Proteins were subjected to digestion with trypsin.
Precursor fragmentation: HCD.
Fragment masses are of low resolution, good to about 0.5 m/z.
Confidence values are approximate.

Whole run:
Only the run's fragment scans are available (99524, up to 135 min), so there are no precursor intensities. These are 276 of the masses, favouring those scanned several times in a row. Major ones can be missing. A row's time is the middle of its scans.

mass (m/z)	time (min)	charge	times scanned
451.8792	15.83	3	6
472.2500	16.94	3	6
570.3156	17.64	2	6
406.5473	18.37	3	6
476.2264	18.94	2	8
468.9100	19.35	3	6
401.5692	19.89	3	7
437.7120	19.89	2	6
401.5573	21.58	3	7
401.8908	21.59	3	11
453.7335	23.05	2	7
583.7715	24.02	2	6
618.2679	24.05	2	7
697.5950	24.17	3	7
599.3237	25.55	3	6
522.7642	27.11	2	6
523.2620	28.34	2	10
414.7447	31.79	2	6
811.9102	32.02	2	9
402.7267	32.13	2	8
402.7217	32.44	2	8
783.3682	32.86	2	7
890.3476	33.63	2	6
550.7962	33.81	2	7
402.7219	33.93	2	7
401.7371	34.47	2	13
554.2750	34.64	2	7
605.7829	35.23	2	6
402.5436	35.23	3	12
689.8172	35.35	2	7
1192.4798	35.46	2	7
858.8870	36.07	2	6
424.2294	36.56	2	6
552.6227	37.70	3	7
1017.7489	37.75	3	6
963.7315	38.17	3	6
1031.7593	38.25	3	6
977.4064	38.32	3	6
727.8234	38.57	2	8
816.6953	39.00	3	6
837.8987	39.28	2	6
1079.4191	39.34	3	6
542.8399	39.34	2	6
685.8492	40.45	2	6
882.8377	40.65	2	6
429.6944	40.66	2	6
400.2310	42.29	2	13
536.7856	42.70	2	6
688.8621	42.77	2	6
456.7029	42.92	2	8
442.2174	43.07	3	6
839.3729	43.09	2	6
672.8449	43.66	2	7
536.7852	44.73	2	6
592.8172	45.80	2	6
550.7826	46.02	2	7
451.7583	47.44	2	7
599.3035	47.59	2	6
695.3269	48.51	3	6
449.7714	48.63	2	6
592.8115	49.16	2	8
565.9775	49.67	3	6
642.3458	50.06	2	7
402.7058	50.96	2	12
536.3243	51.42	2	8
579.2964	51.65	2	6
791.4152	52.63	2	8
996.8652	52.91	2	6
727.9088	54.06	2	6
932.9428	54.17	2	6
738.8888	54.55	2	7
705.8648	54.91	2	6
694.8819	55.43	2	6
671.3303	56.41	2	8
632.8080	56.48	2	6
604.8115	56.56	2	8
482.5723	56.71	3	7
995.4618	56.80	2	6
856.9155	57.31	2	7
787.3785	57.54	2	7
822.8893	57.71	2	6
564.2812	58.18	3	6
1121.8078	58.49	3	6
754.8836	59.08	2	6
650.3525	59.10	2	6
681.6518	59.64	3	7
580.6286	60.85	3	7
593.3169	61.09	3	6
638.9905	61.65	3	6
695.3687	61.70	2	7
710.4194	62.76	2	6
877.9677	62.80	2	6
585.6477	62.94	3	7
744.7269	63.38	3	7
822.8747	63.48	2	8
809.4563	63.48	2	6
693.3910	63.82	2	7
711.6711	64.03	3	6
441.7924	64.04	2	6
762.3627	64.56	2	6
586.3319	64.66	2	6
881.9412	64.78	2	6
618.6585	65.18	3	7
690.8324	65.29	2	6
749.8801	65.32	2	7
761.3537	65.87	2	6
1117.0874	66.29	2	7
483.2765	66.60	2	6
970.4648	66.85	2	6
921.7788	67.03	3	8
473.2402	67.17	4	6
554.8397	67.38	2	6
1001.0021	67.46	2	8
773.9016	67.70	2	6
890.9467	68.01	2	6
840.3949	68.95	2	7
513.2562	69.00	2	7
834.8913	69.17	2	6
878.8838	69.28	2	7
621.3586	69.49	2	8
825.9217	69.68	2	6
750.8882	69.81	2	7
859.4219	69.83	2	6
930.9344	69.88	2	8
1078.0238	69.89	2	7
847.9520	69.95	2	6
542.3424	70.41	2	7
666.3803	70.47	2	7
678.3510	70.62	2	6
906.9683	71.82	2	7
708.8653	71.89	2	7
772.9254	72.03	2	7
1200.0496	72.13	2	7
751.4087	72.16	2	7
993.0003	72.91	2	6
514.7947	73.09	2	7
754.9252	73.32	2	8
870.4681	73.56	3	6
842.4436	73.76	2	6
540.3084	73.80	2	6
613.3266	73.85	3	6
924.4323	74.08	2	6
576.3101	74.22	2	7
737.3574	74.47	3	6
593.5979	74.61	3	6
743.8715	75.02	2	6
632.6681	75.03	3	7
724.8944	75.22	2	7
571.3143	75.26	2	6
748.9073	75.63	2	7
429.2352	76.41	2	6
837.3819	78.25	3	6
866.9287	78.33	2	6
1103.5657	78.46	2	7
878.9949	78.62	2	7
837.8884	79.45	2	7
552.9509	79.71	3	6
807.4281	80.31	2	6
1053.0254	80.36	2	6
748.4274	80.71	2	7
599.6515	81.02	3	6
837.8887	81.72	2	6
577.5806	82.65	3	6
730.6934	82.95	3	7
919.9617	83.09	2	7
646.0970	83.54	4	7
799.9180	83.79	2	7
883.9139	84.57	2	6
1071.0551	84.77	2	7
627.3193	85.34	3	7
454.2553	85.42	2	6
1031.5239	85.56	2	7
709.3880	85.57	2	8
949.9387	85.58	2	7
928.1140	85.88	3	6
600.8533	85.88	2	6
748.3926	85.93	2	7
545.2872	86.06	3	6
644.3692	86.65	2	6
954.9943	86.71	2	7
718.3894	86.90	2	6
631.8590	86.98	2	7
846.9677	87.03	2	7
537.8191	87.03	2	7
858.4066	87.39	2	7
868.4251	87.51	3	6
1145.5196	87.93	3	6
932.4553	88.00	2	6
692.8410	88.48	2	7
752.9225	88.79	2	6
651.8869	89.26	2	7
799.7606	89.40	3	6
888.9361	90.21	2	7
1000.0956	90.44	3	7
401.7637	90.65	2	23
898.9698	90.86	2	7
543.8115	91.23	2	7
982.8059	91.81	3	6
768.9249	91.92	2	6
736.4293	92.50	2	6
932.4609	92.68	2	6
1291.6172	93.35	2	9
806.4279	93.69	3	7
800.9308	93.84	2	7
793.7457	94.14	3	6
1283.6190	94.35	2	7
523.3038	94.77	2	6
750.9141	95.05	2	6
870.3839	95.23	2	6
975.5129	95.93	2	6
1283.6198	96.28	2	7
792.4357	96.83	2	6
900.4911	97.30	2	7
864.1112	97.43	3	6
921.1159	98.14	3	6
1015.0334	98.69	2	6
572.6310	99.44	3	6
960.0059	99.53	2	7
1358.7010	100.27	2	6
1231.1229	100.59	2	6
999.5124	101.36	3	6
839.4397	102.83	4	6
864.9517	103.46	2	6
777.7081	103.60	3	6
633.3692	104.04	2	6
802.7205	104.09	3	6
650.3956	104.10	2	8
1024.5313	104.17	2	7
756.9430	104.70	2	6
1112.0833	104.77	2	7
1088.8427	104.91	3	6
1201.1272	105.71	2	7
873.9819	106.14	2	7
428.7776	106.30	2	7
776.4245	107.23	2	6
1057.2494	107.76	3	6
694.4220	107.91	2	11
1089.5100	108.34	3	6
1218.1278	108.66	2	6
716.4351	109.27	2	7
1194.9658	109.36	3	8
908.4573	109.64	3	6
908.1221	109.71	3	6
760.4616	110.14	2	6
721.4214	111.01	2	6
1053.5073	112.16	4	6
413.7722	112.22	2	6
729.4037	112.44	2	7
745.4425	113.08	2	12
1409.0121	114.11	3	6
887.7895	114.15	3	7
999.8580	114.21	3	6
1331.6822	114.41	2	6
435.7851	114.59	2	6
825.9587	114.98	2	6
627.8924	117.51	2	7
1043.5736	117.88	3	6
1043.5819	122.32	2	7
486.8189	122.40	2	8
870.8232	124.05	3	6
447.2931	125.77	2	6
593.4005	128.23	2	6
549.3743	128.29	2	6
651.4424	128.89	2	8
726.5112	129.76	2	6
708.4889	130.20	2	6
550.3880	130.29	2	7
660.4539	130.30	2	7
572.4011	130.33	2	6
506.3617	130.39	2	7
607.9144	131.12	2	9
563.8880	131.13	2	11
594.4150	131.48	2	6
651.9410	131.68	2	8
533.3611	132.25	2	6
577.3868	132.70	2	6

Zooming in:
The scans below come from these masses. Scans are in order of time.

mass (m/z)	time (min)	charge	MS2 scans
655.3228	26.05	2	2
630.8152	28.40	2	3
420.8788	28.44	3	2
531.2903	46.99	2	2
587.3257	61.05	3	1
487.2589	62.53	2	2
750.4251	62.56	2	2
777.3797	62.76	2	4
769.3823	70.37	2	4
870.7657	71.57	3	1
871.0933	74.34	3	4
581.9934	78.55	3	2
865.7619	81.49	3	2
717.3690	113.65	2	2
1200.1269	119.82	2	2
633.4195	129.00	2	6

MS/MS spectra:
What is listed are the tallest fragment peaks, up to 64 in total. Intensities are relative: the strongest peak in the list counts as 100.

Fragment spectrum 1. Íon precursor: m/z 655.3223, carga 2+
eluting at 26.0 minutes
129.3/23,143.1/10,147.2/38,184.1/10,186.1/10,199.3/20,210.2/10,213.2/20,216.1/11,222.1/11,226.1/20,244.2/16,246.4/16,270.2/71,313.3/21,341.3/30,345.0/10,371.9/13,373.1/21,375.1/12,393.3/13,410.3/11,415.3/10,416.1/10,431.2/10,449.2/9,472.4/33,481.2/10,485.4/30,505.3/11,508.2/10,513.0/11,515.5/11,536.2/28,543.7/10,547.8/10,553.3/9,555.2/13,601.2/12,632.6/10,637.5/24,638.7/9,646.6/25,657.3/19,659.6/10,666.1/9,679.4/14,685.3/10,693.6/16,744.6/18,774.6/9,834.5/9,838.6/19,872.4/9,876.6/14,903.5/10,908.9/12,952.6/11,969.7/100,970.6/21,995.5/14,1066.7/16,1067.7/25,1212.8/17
Fragment matches: y1 +K at 147.2, y2 +V at 246.4, y4 +PE at 472.4, y5 +A at 543.7, y6 +N at 657.3, y7 +S at 744.6, y7(2+) at 373.1, y8 +Q at 872.4, y9 +P at 969.7, y9(2+) at 485.4, y12 +GDA at 1212.8, b3 +PGD at 270.2, b4 +A at 341.3, b9 at 838.6, y1-H2O at 129.3, y9-NH3 at 952.6, a4 at 313.3, a5 at 410.3, parent-H2O(2+) at 646.6, y9+i at 970.6
Best hit: PGDAPQSNAPEVK, 99%

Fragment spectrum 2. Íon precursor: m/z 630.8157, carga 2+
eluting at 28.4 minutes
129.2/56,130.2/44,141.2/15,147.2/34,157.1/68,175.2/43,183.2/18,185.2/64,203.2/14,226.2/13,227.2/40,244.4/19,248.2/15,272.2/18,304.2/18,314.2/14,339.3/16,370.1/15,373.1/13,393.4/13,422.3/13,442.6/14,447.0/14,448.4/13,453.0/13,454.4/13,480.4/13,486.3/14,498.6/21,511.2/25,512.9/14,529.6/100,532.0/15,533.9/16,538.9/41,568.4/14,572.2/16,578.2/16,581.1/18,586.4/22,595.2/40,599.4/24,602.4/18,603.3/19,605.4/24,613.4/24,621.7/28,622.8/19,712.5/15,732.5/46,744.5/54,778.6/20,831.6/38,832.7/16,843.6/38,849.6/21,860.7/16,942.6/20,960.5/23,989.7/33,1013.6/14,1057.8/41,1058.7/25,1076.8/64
Fragment matches: y1 +K at 147.2, y2 +T at 248.2, y4 +EA at 448.4, y5 +F at 595.2, y6 +H at 732.5, y7 +Q at 860.7, y8 +E at 989.7, y9 +S at 1076.8, y9(2+) at 538.9, b2 +AL at 185.2, b3 +S at 272.2, b8 at 942.6, b9 +A at 1013.6, y1-H2O at 129.2, a2 at 157.1, a3 at 244.4
Best hit: ALSEQHFEATK, 99%

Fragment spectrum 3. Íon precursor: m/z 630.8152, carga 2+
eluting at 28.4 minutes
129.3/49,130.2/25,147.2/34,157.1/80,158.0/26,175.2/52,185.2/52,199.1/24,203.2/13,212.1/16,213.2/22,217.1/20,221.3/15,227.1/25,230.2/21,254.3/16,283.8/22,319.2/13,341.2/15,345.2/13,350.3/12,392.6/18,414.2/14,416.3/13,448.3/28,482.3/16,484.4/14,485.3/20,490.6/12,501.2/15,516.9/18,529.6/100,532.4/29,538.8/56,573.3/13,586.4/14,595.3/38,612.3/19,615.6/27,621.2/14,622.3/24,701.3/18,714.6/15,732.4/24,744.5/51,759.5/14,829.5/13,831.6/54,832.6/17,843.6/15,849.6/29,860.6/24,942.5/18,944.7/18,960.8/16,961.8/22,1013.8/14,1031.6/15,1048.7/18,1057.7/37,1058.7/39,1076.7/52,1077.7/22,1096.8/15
The same precursor as scan 2 and at about the same time. Recurring here: that scan's b8, y1, y4, y5, y6, y7, y9 and y9(2+).
Fragment matches: y1 +K at 147.2, y3 +AT at 319.2, y4 +E at 448.3, y5 +F at 595.3, y6 +H at 732.4, y7 +Q at 860.6, y9 +SE at 1076.7, y9(2+) at 538.8, b2 +AL at 185.2, b8 at 942.5, y1-H2O at 129.3, y2-H2O at 230.2, b3-H2O at 254.3, a2 at 157.1, y9+i at 1077.7
Best hit: ALSEQHFEATK, 99%

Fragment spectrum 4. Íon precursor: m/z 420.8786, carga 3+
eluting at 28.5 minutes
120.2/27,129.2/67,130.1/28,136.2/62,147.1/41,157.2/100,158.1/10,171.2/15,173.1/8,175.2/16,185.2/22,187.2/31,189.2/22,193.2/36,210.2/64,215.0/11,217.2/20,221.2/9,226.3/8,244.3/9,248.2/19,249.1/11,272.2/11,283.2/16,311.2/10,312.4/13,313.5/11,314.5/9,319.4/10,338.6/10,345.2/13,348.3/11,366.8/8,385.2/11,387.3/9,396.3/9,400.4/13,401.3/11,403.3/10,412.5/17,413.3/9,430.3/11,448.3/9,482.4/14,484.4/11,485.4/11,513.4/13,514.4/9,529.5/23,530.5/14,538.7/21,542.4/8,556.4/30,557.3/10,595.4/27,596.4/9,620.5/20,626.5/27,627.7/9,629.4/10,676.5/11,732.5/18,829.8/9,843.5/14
The same neutral mass as scan 3, at another charge and at about the same time. Shared peaks include scan 3's b2, y1, y3, y4, y6 and y9(2+).
Fragment matches: y1 +K at 147.1, y2 +T at 248.2, y3 +A at 319.4, y4 +E at 448.3, y6 +HF at 732.5, y6(2+) at 366.8, y9(2+) +SEQ at 538.7, b2 +AL at 185.2, b3 +S at 272.2, y1-H2O at 129.2, y4-H2O at 430.3, a2 at 157.2, a3 at 244.3, y5 or y10(2+) at 595.4, immonium F at 120.2
Best hit: ALSEQHFEATK, 99%

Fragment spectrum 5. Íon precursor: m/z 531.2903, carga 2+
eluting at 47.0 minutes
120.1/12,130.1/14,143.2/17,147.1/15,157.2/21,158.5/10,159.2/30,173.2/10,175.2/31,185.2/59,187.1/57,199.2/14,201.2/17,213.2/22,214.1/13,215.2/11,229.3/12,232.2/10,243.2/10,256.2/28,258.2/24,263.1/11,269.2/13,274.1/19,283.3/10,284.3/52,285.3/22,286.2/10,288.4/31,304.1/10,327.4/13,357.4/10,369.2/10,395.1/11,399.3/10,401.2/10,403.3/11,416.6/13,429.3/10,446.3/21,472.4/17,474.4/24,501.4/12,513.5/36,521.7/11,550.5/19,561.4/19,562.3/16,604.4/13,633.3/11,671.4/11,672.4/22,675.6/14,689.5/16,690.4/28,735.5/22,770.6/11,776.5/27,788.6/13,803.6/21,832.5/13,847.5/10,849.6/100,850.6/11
Fragment matches: y1 +R at 175.2, y2 +V at 274.1, y3 +E at 403.3, y4 +F at 550.5, y6 +GQ at 735.5, y7 +N at 849.6, b2 +LV at 213.2, b3 +N at 327.4, b7 at 788.6, y1-H2O at 157.2, y2-H2O at 256.2, a2 at 185.2, immonium F at 120.1, y7+i at 850.6
Best hit: LVNGQFEVR, 99%

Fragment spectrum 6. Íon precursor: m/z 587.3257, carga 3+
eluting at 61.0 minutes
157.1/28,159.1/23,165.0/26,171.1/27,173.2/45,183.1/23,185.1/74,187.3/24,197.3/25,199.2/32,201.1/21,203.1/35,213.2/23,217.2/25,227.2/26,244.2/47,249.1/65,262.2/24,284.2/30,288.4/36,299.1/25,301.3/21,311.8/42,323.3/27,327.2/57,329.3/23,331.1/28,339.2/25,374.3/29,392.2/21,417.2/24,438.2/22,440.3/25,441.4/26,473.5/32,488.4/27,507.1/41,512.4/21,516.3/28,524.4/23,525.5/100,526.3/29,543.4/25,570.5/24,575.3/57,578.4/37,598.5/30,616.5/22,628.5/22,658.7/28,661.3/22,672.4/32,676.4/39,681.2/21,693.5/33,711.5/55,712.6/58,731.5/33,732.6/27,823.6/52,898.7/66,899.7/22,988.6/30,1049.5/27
Fragment matches: y2 +LR at 288.4, y3 +E at 417.2, y4 +A at 488.4, y5 +S at 575.3, y6 +T at 676.4, y7 +M[+15.9949] at 823.6, y9 +PE at 1049.5, y9(2+) at 525.5, y12(2+) +ASI at 661.3, b3(2+) +KVI at 171.1, b4 +V at 440.3, b6 +AS at 598.5, b7 +I at 711.5, b13(2+) at 672.4, y1-H2O at 157.1, b3-H2O at 323.3, b7-H2O at 693.5, a6 at 570.5
Best hit: KVIVASIPEM[+15.9949]TSAELR, 99%

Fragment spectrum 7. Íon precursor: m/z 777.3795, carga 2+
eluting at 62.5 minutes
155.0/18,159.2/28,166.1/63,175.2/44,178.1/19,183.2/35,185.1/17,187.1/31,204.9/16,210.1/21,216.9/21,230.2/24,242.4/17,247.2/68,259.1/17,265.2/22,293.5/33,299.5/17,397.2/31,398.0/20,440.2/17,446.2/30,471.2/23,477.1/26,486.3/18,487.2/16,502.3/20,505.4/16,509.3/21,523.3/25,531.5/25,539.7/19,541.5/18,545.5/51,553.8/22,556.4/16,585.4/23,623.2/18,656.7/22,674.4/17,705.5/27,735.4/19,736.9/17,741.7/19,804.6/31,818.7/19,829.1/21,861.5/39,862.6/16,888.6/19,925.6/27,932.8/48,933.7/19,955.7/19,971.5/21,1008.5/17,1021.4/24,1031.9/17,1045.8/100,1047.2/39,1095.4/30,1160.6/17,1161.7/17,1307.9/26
Fragment matches: y6 at 705.5, y7 +V at 804.6, y8 +G at 861.5, y11 +EVA at 1160.6, b2 +VM[+15.9949] at 247.2, b4 +FE at 523.3, b4-H2O at 505.4, y8+i at 862.6
Best hit: VM[+15.9949]FEVAGVTEEQAK, 90%

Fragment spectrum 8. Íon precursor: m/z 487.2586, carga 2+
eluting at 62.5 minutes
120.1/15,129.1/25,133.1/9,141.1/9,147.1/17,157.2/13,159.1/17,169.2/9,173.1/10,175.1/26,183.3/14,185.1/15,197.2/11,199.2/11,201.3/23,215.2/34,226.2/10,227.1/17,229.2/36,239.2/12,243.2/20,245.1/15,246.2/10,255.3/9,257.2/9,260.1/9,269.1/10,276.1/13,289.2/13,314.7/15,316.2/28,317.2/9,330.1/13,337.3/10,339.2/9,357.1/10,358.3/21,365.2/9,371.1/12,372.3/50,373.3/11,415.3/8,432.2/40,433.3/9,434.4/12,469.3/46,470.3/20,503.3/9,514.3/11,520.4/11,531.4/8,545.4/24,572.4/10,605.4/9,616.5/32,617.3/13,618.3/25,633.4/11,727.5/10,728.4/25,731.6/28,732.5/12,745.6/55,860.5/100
Fragment matches: y1 +R at 175.1, y3 +WA at 432.2, y4 +L at 545.4, y5 +A at 616.5, y6 +E at 745.6, y7 +D at 860.5, b2 +LD at 229.2, b3 +E at 358.3, b6 +ALW at 728.4, y1-H2O at 157.2, y3-NH3 at 415.3, a2 at 201.3, a3 at 330.1, immonium W at 159.1, y3+i at 433.3, y5+i at 617.3
Best hit: LDEALWAR, 90%

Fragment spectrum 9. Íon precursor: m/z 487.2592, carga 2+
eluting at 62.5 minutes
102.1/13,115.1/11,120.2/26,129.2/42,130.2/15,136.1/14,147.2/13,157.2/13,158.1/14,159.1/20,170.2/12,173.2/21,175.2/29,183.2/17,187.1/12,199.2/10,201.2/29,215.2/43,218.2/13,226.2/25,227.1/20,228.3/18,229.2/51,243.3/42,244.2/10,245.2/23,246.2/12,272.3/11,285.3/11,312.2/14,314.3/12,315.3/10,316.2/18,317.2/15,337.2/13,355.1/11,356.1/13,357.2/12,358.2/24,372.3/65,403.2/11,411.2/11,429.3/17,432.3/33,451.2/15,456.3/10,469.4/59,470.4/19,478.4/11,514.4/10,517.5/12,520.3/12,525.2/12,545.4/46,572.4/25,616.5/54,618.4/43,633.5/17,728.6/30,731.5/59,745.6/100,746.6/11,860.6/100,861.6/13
Same precursor as scan 8 and at about the same time. Shared peaks include scan 8's b3, b6, y1, y3, y4, y5, y6 and y7.
Fragment matches: y1 +R at 175.2, y3 +WA at 432.3, y4 +L at 545.4, y5 +A at 616.5, y6 +E at 745.6, y7 +D at 860.6, b2 +LD at 229.2, b3 +E at 358.2, b4 +A at 429.3, b6 +LW at 728.6, y1-H2O at 157.2, b4-H2O at 411.2, a2 at 201.2, parent-H2O(2+) at 478.4, immonium W at 159.1, y6+i at 746.6, y7+i at 861.6
Best hit: LDEALWAR, 75% / LEADLWAR, 15%

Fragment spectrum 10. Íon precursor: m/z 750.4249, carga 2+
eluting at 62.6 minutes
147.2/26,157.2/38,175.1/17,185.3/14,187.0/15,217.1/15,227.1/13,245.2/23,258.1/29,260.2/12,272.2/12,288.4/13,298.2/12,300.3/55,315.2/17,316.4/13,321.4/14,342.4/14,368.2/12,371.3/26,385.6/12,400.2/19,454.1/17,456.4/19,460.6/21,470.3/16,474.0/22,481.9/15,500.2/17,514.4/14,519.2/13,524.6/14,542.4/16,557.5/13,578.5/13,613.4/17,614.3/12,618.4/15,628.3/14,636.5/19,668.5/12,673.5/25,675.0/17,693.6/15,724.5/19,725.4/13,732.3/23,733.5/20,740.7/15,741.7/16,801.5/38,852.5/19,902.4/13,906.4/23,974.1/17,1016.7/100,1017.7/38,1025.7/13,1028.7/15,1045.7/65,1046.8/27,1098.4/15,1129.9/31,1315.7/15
Fragment matches: y1 +K at 147.2, y2 +I at 260.2, y4 +TV at 460.6, y6 +NV at 673.5, y7 +Q at 801.5, y9 +SQ at 1016.7, y10 +L at 1129.9, y12 +DA at 1315.7, b2 +LA at 185.3, b3 +D at 300.3, b4 +A at 371.3, y3-NH3 at 342.4, y5-NH3 at 542.4, a2 at 157.2, a3 at 272.2, parent-H2O(2+) at 741.7, y9+i at 1017.7
Best hit: LADALSQQNVTVIK, 99%

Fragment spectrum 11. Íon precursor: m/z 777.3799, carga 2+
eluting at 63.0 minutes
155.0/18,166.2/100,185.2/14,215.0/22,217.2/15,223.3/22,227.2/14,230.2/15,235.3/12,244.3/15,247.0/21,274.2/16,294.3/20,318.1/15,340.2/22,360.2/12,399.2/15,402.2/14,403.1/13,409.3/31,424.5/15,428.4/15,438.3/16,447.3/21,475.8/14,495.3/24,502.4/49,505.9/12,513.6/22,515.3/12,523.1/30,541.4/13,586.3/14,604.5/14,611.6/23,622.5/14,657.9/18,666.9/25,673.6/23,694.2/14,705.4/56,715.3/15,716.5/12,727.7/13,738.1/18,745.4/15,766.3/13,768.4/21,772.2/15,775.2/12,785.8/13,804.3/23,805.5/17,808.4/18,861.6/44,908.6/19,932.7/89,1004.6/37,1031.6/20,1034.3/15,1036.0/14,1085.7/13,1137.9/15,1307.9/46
Same precursor as scan 7. Recurring here: scan 7's b2, b4, y6, y7 and y8.
Fragment matches: y6 at 705.4, y7 +V at 804.3, y8 +G at 861.6, y9 +A at 932.7, y10 +V at 1031.6, y12 +FE at 1307.9, b2 +VM[+15.9949] at 247.0, b4 +FE at 523.1, b5 +V at 622.5, a4 at 495.3, y5 or b5-H2O at 604.5, parent-H2O(2+) at 768.4
Best hit: VM[+15.9949]FEVAGVTEEQAK, 99%

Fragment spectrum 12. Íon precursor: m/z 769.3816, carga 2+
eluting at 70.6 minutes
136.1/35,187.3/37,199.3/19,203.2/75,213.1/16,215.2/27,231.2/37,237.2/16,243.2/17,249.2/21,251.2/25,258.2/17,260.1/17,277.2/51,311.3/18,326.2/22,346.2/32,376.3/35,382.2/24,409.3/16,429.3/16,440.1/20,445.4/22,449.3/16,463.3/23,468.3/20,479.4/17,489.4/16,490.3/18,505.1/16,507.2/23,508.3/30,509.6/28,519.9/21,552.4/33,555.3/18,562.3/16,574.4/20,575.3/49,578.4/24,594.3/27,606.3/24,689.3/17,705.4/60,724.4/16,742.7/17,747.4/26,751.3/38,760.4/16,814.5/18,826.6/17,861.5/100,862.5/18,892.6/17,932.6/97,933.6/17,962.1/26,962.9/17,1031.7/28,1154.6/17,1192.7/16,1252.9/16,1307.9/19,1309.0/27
Relative to scan 7, this peptide measures about 16.00 Da lighter. Recurring here: that scan's y6 and y8. Shifted by that mass: scan 7's b2 to 231.2.
Fragment matches: y3 +QAK at 346.2, y6 +TEE at 705.4, y8 +GV at 861.5, y9 +A at 932.6, y10 +V at 1031.7, y12 +FE at 1307.9, b2 +VM at 231.2, b5 +FEV at 606.3, b11 at 1192.7, b2-H2O at 213.1, b4-H2O at 489.4, a2 at 203.2, a4 at 479.4, a5 at 578.4, parent-H2O(2+) at 760.4, y8+i at 862.5, y9+i at 933.6
Best hit: VMFEVAGVTEEQAK, 90%

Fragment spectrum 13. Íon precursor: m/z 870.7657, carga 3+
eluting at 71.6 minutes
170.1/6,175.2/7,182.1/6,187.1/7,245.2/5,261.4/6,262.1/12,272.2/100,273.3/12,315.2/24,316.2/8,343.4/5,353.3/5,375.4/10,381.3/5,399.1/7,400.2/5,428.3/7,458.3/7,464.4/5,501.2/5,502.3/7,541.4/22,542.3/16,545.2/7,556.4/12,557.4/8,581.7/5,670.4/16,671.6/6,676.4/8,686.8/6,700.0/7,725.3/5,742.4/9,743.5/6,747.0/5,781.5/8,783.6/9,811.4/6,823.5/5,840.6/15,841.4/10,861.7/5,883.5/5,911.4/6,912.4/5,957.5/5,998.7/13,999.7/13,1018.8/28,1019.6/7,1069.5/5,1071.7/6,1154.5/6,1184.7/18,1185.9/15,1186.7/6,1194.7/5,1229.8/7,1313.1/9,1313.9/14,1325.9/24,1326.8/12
Fragment matches: y1 +R at 175.2, y12 at 1325.9, y19(2+) at 1018.8, b3 +NM[+15.9949]I at 375.4, b10 at 1071.7, y6-NH3 at 676.4, b4-H2O at 458.3, b8-NH3 at 883.5, b2 or y2 at 262.1, y12+i at 1326.8
Best hit: NM[+15.9949]ITVPVENGTIPHEIVGENSTSR, 90%

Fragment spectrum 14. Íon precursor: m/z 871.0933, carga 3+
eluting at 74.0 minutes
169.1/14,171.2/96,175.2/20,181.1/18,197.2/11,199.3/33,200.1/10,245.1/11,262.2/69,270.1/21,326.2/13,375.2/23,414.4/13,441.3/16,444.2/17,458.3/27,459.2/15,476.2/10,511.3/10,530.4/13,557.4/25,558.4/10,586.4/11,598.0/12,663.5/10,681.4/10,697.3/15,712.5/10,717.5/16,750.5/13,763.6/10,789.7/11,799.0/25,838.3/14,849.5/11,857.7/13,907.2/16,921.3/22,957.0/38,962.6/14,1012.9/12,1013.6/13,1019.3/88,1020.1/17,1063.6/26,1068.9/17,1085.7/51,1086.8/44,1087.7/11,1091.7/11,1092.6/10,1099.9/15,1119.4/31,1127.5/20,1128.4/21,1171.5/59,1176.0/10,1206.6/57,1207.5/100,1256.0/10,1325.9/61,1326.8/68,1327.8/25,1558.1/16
Against scan 13, the neutral mass is about 0.98 Da heavier. Recurring here: that scan's b3, y1 and y12.
Fragment matches: y1 +R at 175.2, y7 at 750.5, y8 +V at 849.5, y9 +I at 962.6, y10 +E at 1091.7, y12 +PH at 1325.9, y12(2+) at 663.5, y15(2+) +GTI at 799.0, y17(2+) +EN[+0.9840] at 921.3, y19(2+) +PV at 1019.3, y20(2+) +V at 1068.9, y21(2+) +T at 1119.4, b3 +NM[+15.9949]I at 375.2, b4 +T at 476.2, b4-H2O at 458.3, b5-H2O at 557.4, b2-NH3 or y2-NH3 at 245.1, b2 or y2 at 262.2, y22(2+) or b22(2+) at 1176.0, b5-H2O+i at 558.4
Best hit: NM[+15.9949]ITVPVEN[+0.9840]GTIPHEIVGENSTSR, 90%

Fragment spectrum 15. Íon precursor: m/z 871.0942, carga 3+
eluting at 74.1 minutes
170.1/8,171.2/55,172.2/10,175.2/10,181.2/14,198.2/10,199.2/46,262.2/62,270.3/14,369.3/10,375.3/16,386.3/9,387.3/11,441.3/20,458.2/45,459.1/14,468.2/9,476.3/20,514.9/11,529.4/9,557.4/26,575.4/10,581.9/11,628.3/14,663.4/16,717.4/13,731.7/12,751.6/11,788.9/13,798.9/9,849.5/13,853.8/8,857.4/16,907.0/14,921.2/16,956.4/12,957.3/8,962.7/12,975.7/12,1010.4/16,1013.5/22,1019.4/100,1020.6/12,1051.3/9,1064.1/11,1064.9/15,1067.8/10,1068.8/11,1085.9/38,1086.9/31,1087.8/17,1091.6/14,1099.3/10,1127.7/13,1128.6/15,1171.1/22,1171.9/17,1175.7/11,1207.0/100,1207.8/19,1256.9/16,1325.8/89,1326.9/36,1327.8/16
Same precursor as scan 14 and at about the same time. The peaks in common include scan 14's y9, y10, y12, y12(2+), y15(2+), y17(2+), y19(2+) and y20(2+).
Fragment matches: y1 +R at 175.2, y8 at 849.5, y9 +I at 962.7, y10 +E at 1091.6, y12 +PH at 1325.8, y12(2+) at 663.4, y15(2+) +GTI at 798.9, y17(2+) +EN[+0.9840] at 921.2, y19(2+) +PV at 1019.4, y20(2+) +V at 1068.8, b3 +NM[+15.9949]I at 375.3, b4 +T at 476.3, b5 +V at 575.4, b4-H2O at 458.2, b5-H2O at 557.4, y2 or b2 at 262.2, y22(2+) or b22(2+) at 1175.7, b4-H2O+i at 459.1, y12+i at 1326.9
Best hit: NM[+15.9949]ITVPVEN[+0.9840]GTIPHEIVGENSTSR, 95%

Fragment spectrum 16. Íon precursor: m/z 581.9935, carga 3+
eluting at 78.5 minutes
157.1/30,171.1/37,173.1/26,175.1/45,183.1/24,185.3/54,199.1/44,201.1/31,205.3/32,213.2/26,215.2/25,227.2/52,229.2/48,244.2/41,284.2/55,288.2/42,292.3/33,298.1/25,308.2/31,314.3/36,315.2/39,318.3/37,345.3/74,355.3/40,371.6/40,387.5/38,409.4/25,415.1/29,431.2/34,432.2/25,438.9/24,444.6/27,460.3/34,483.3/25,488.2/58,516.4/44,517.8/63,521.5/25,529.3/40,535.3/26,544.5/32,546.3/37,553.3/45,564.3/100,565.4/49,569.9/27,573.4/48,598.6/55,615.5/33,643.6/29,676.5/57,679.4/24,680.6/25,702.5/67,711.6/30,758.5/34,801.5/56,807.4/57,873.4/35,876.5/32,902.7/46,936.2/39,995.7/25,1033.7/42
Against scan 6, the neutral mass is about 16.00 Da lighter. Shared peaks include that scan's b3(2+), b6, b7, y2, y4 and y6. Shifted by that mass: scan 6's y7 to 807.4, y9 to 1033.7.
Fragment matches: y1 +R at 175.1, y2 +L at 288.2, y4 +AE at 488.2, y6 +TS at 676.5, y7 +M at 807.4, y9 +PE at 1033.7, y13(2+) at 702.5, b3(2+) +KVI at 171.1, b6 +VAS at 598.6, b7 +I at 711.6, b10(2+) +PEM at 535.3, y1-H2O at 157.1, a5 at 483.3
Best hit: KVIVASIPEMTSAELR, 99%

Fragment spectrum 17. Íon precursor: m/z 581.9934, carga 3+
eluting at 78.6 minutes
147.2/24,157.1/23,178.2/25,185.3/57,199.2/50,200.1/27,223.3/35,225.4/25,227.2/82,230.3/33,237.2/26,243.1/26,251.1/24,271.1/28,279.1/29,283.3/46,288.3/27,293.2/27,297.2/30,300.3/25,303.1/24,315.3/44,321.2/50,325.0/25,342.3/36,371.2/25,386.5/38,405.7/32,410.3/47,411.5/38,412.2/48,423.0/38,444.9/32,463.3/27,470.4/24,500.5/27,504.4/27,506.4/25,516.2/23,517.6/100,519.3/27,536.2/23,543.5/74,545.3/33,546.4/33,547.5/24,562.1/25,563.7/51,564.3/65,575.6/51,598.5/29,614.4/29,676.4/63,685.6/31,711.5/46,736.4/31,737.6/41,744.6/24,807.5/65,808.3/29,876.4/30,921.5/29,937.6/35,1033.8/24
Same precursor as scan 16 and at about the same time. The peaks in common include that scan's b6, b7, y2, y6 and y7.
Fragment matches: y2 +LR at 288.3, y5 +SAE at 575.6, y6 +T at 676.4, y7 +M at 807.5, y9(2+) +PE at 517.6, b6 at 598.5, b7 +I at 711.5, b9 +PE at 937.6, y1-H2O at 157.1, y4-H2O at 470.4
Best hit: KVIVASIPEMTSAELR, 90%

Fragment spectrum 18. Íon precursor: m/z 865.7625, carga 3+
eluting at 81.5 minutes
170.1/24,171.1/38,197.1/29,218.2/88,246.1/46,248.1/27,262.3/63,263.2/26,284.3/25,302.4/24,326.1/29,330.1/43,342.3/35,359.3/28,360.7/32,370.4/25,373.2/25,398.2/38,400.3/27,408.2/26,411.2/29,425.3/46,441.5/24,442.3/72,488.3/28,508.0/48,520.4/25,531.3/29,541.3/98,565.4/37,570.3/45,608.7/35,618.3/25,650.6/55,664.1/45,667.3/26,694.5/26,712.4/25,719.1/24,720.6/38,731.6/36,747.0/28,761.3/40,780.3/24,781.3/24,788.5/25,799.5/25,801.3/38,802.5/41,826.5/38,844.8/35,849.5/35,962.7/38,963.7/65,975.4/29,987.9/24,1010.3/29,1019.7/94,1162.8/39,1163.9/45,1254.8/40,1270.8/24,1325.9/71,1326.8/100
Fragment matches: y2 +SR at 262.3, y5 +N[+0.9840]ST at 565.4, y6 +E at 694.5, y9 +IVG at 963.7, y12 +PHE at 1326.8, y12(2+) at 664.1, y13(2+) +I at 720.6, y15(2+) +GT at 799.5, b2 +NM at 246.1, b3 +I at 359.3, y19-H2O(2+) at 1010.3, a2 at 218.2
Best hit: NMITVPVENGTIPHEIVGEN[+0.9840]STSR, 65%

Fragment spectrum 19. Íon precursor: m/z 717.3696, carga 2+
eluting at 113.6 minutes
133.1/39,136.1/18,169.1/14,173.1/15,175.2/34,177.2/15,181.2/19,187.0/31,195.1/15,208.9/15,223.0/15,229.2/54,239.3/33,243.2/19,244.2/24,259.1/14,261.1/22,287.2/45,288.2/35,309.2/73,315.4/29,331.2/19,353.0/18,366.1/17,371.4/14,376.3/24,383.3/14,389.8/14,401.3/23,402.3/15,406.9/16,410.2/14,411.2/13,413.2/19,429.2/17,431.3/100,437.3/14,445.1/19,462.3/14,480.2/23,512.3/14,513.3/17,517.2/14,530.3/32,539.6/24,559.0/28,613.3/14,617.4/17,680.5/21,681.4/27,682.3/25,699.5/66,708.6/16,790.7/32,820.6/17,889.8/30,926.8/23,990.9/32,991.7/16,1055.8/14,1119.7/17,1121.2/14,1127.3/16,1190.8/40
Fragment matches: y1 +R at 175.2, y3 +LL at 401.3, y4 +E at 530.3, y6 +LM[+15.9949] at 790.7, y7 +V at 889.8, y8 +T at 990.9, y9 +E at 1119.7, y10 +A at 1190.8, b2 +DQ at 244.2, b3 +A at 315.4, y3-H2O at 383.3, a3 at 287.2, a5 at 517.2, parent-H2O(2+) at 708.6, y8+i at 991.7
Best hit: DQAETVLM[+15.9949]ELLR, 99%

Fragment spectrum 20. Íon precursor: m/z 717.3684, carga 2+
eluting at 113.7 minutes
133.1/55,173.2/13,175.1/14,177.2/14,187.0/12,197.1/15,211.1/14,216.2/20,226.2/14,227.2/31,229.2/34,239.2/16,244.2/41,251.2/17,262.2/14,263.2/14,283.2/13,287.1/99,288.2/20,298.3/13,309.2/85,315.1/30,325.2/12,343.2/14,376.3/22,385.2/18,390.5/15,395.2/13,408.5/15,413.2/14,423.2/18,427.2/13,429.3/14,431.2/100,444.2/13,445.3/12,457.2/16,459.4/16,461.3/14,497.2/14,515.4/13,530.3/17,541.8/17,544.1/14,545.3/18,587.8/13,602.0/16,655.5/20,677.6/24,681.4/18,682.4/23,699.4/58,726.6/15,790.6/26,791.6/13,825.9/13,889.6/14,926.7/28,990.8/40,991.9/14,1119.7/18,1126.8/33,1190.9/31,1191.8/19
The same precursor as scan 19 and at about the same time. Recurring here: scan 19's b3, y1, y4, y6, y7, y8, y9 and y10.
Fragment matches: y1 +R at 175.1, y4 +ELL at 530.3, y5 +M[+15.9949] at 677.6, y6 +L at 790.6, y7 +V at 889.6, y8 +T at 990.8, y9 +E at 1119.7, y10 +A at 1190.9, b2 +DQ at 244.2, b3 +A at 315.1, b4 +E at 444.2, b5 +T at 545.3, b2-H2O at 226.2, b2-NH3 at 227.2, b3-NH3 at 298.3, b4-NH3 at 427.2, a2 at 216.2, a3 at 287.1, y6+i at 791.6, y8+i at 991.9, y10+i at 1191.8
Best hit: DQAETVLM[+15.9949]ELLR, 99%

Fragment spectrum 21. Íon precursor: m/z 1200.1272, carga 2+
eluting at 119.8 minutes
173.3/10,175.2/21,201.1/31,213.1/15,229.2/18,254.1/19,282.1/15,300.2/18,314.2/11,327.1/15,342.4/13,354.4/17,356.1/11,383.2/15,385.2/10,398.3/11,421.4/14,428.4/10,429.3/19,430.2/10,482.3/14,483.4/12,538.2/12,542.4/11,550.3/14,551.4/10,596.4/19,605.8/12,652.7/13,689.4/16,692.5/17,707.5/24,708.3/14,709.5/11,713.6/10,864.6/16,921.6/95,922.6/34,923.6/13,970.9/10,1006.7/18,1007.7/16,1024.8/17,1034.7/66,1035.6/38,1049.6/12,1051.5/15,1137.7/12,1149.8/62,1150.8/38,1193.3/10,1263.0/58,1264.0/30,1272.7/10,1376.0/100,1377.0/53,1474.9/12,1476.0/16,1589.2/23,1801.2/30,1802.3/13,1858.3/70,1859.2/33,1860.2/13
Fragment matches: y1 +R at 175.2, y3 +FV at 421.4, y4 +E at 550.3, y8 at 864.6, y9 +G at 921.6, y10 +L at 1034.7, y11 +D at 1149.8, y12 +L at 1263.0, y13 +L at 1376.0, y14 +V at 1474.9, y15 +N at 1589.2, y17 +PD at 1801.2, y18 +G at 1858.3, b2 +EA at 201.1, b3 +V at 300.2, b4 +E at 429.3, b5 +L at 542.4, b10 at 1024.8, b11 +L at 1137.7, b3-H2O at 282.1, b10-H2O at 1006.7, a2 at 173.3, y9+i at 922.6, y10+i at 1035.6, y11+i at 1150.8, y12+i at 1264.0, y13+i at 1377.0, y17+i at 1802.3, y18+i at 1859.2
Best hit: EAVELGPDNVLLDLGGGSLEFVR, 99%

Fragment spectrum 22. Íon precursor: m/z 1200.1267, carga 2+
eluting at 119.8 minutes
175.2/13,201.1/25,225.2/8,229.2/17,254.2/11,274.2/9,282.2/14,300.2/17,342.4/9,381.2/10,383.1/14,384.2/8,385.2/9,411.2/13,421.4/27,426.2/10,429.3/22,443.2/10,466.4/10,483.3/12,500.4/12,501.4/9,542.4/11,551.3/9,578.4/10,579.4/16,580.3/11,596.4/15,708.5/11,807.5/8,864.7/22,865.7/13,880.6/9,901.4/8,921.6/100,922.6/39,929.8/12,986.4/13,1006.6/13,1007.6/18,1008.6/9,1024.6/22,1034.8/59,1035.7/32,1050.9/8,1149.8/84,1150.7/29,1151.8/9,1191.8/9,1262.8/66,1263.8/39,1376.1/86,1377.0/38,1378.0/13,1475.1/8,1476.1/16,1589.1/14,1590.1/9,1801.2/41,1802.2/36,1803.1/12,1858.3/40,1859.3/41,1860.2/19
The same precursor as scan 21 and at about the same time. Shared peaks include that scan's y10, y11, y12, y13, y14, y15, y17 and y18.
Fragment matches: y1 +R at 175.2, y2 +V at 274.2, y3 +F at 421.4, y7 at 807.5, y8 +G at 864.7, y9 +G at 921.6, y10 +L at 1034.8, y11 +D at 1149.8, y12 +L at 1262.8, y13 +L at 1376.1, y14 +V at 1475.1, y15 +N at 1589.1, y17 +PD at 1801.2, y17(2+) at 901.4, y18 +G at 1858.3, y18(2+) at 929.8, y19(2+) +L at 986.4, y20(2+) +E at 1050.9, b2 +EA at 201.1, b3 +V at 300.2, b4 +E at 429.3, b5 +L at 542.4, b10 at 1024.6, b3-H2O at 282.2, b4-H2O at 411.2, b10-H2O at 1006.6, b10-NH3 at 1007.6, y8+i at 865.7, y9+i at 922.6, b10-NH3+i at 1008.6, y10+i at 1035.7, y11+i at 1150.7, y12+i at 1263.8, y13+i at 1377.0, y15+i at 1590.1, y17+i at 1802.2, y18+i at 1859.3
Best hit: EAVELGPDNVLLDLGGGSLEFVR, 99%

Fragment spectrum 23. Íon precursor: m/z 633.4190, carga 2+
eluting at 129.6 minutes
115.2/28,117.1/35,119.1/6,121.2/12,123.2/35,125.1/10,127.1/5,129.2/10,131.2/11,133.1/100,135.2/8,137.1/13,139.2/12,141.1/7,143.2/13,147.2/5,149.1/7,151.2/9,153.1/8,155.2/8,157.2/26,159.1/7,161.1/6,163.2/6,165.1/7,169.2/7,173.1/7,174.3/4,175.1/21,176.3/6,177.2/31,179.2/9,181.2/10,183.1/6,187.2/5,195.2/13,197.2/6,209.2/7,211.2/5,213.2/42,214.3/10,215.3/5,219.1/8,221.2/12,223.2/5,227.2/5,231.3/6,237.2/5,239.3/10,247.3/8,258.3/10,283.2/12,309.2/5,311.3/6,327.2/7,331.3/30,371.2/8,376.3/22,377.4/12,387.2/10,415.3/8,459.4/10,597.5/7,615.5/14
Fragment matches: no assignments
Best hit: unidentified

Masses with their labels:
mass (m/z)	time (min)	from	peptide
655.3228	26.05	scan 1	PGDAPQSNAPEVK
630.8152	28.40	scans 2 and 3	ALSEQHFEATK
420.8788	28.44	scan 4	ALSEQHFEATK
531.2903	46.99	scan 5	LVNGQFEVR
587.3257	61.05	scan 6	KVIVASIPEM[+15.9949]TSAELR
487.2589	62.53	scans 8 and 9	LDEALWAR
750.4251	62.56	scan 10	LADALSQQNVTVIK
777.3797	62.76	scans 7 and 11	VM[+15.9949]FEVAGVTEEQAK
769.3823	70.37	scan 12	VMFEVAGVTEEQAK
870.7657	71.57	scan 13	NM[+15.9949]ITVPVENGTIPHEIVGENSTSR
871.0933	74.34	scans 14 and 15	NM[+15.9949]ITVPVEN[+0.9840]GTIPHEIVGENSTSR
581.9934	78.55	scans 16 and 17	KVIVASIPEMTSAELR
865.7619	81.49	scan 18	NMITVPVENGTIPHEIVGEN[+0.9840]STSR (uncertain)
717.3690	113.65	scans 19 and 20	DQAETVLM[+15.9949]ELLR
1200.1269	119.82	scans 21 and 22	EAVELGPDNVLLDLGGGSLEFVR
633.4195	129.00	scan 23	unknown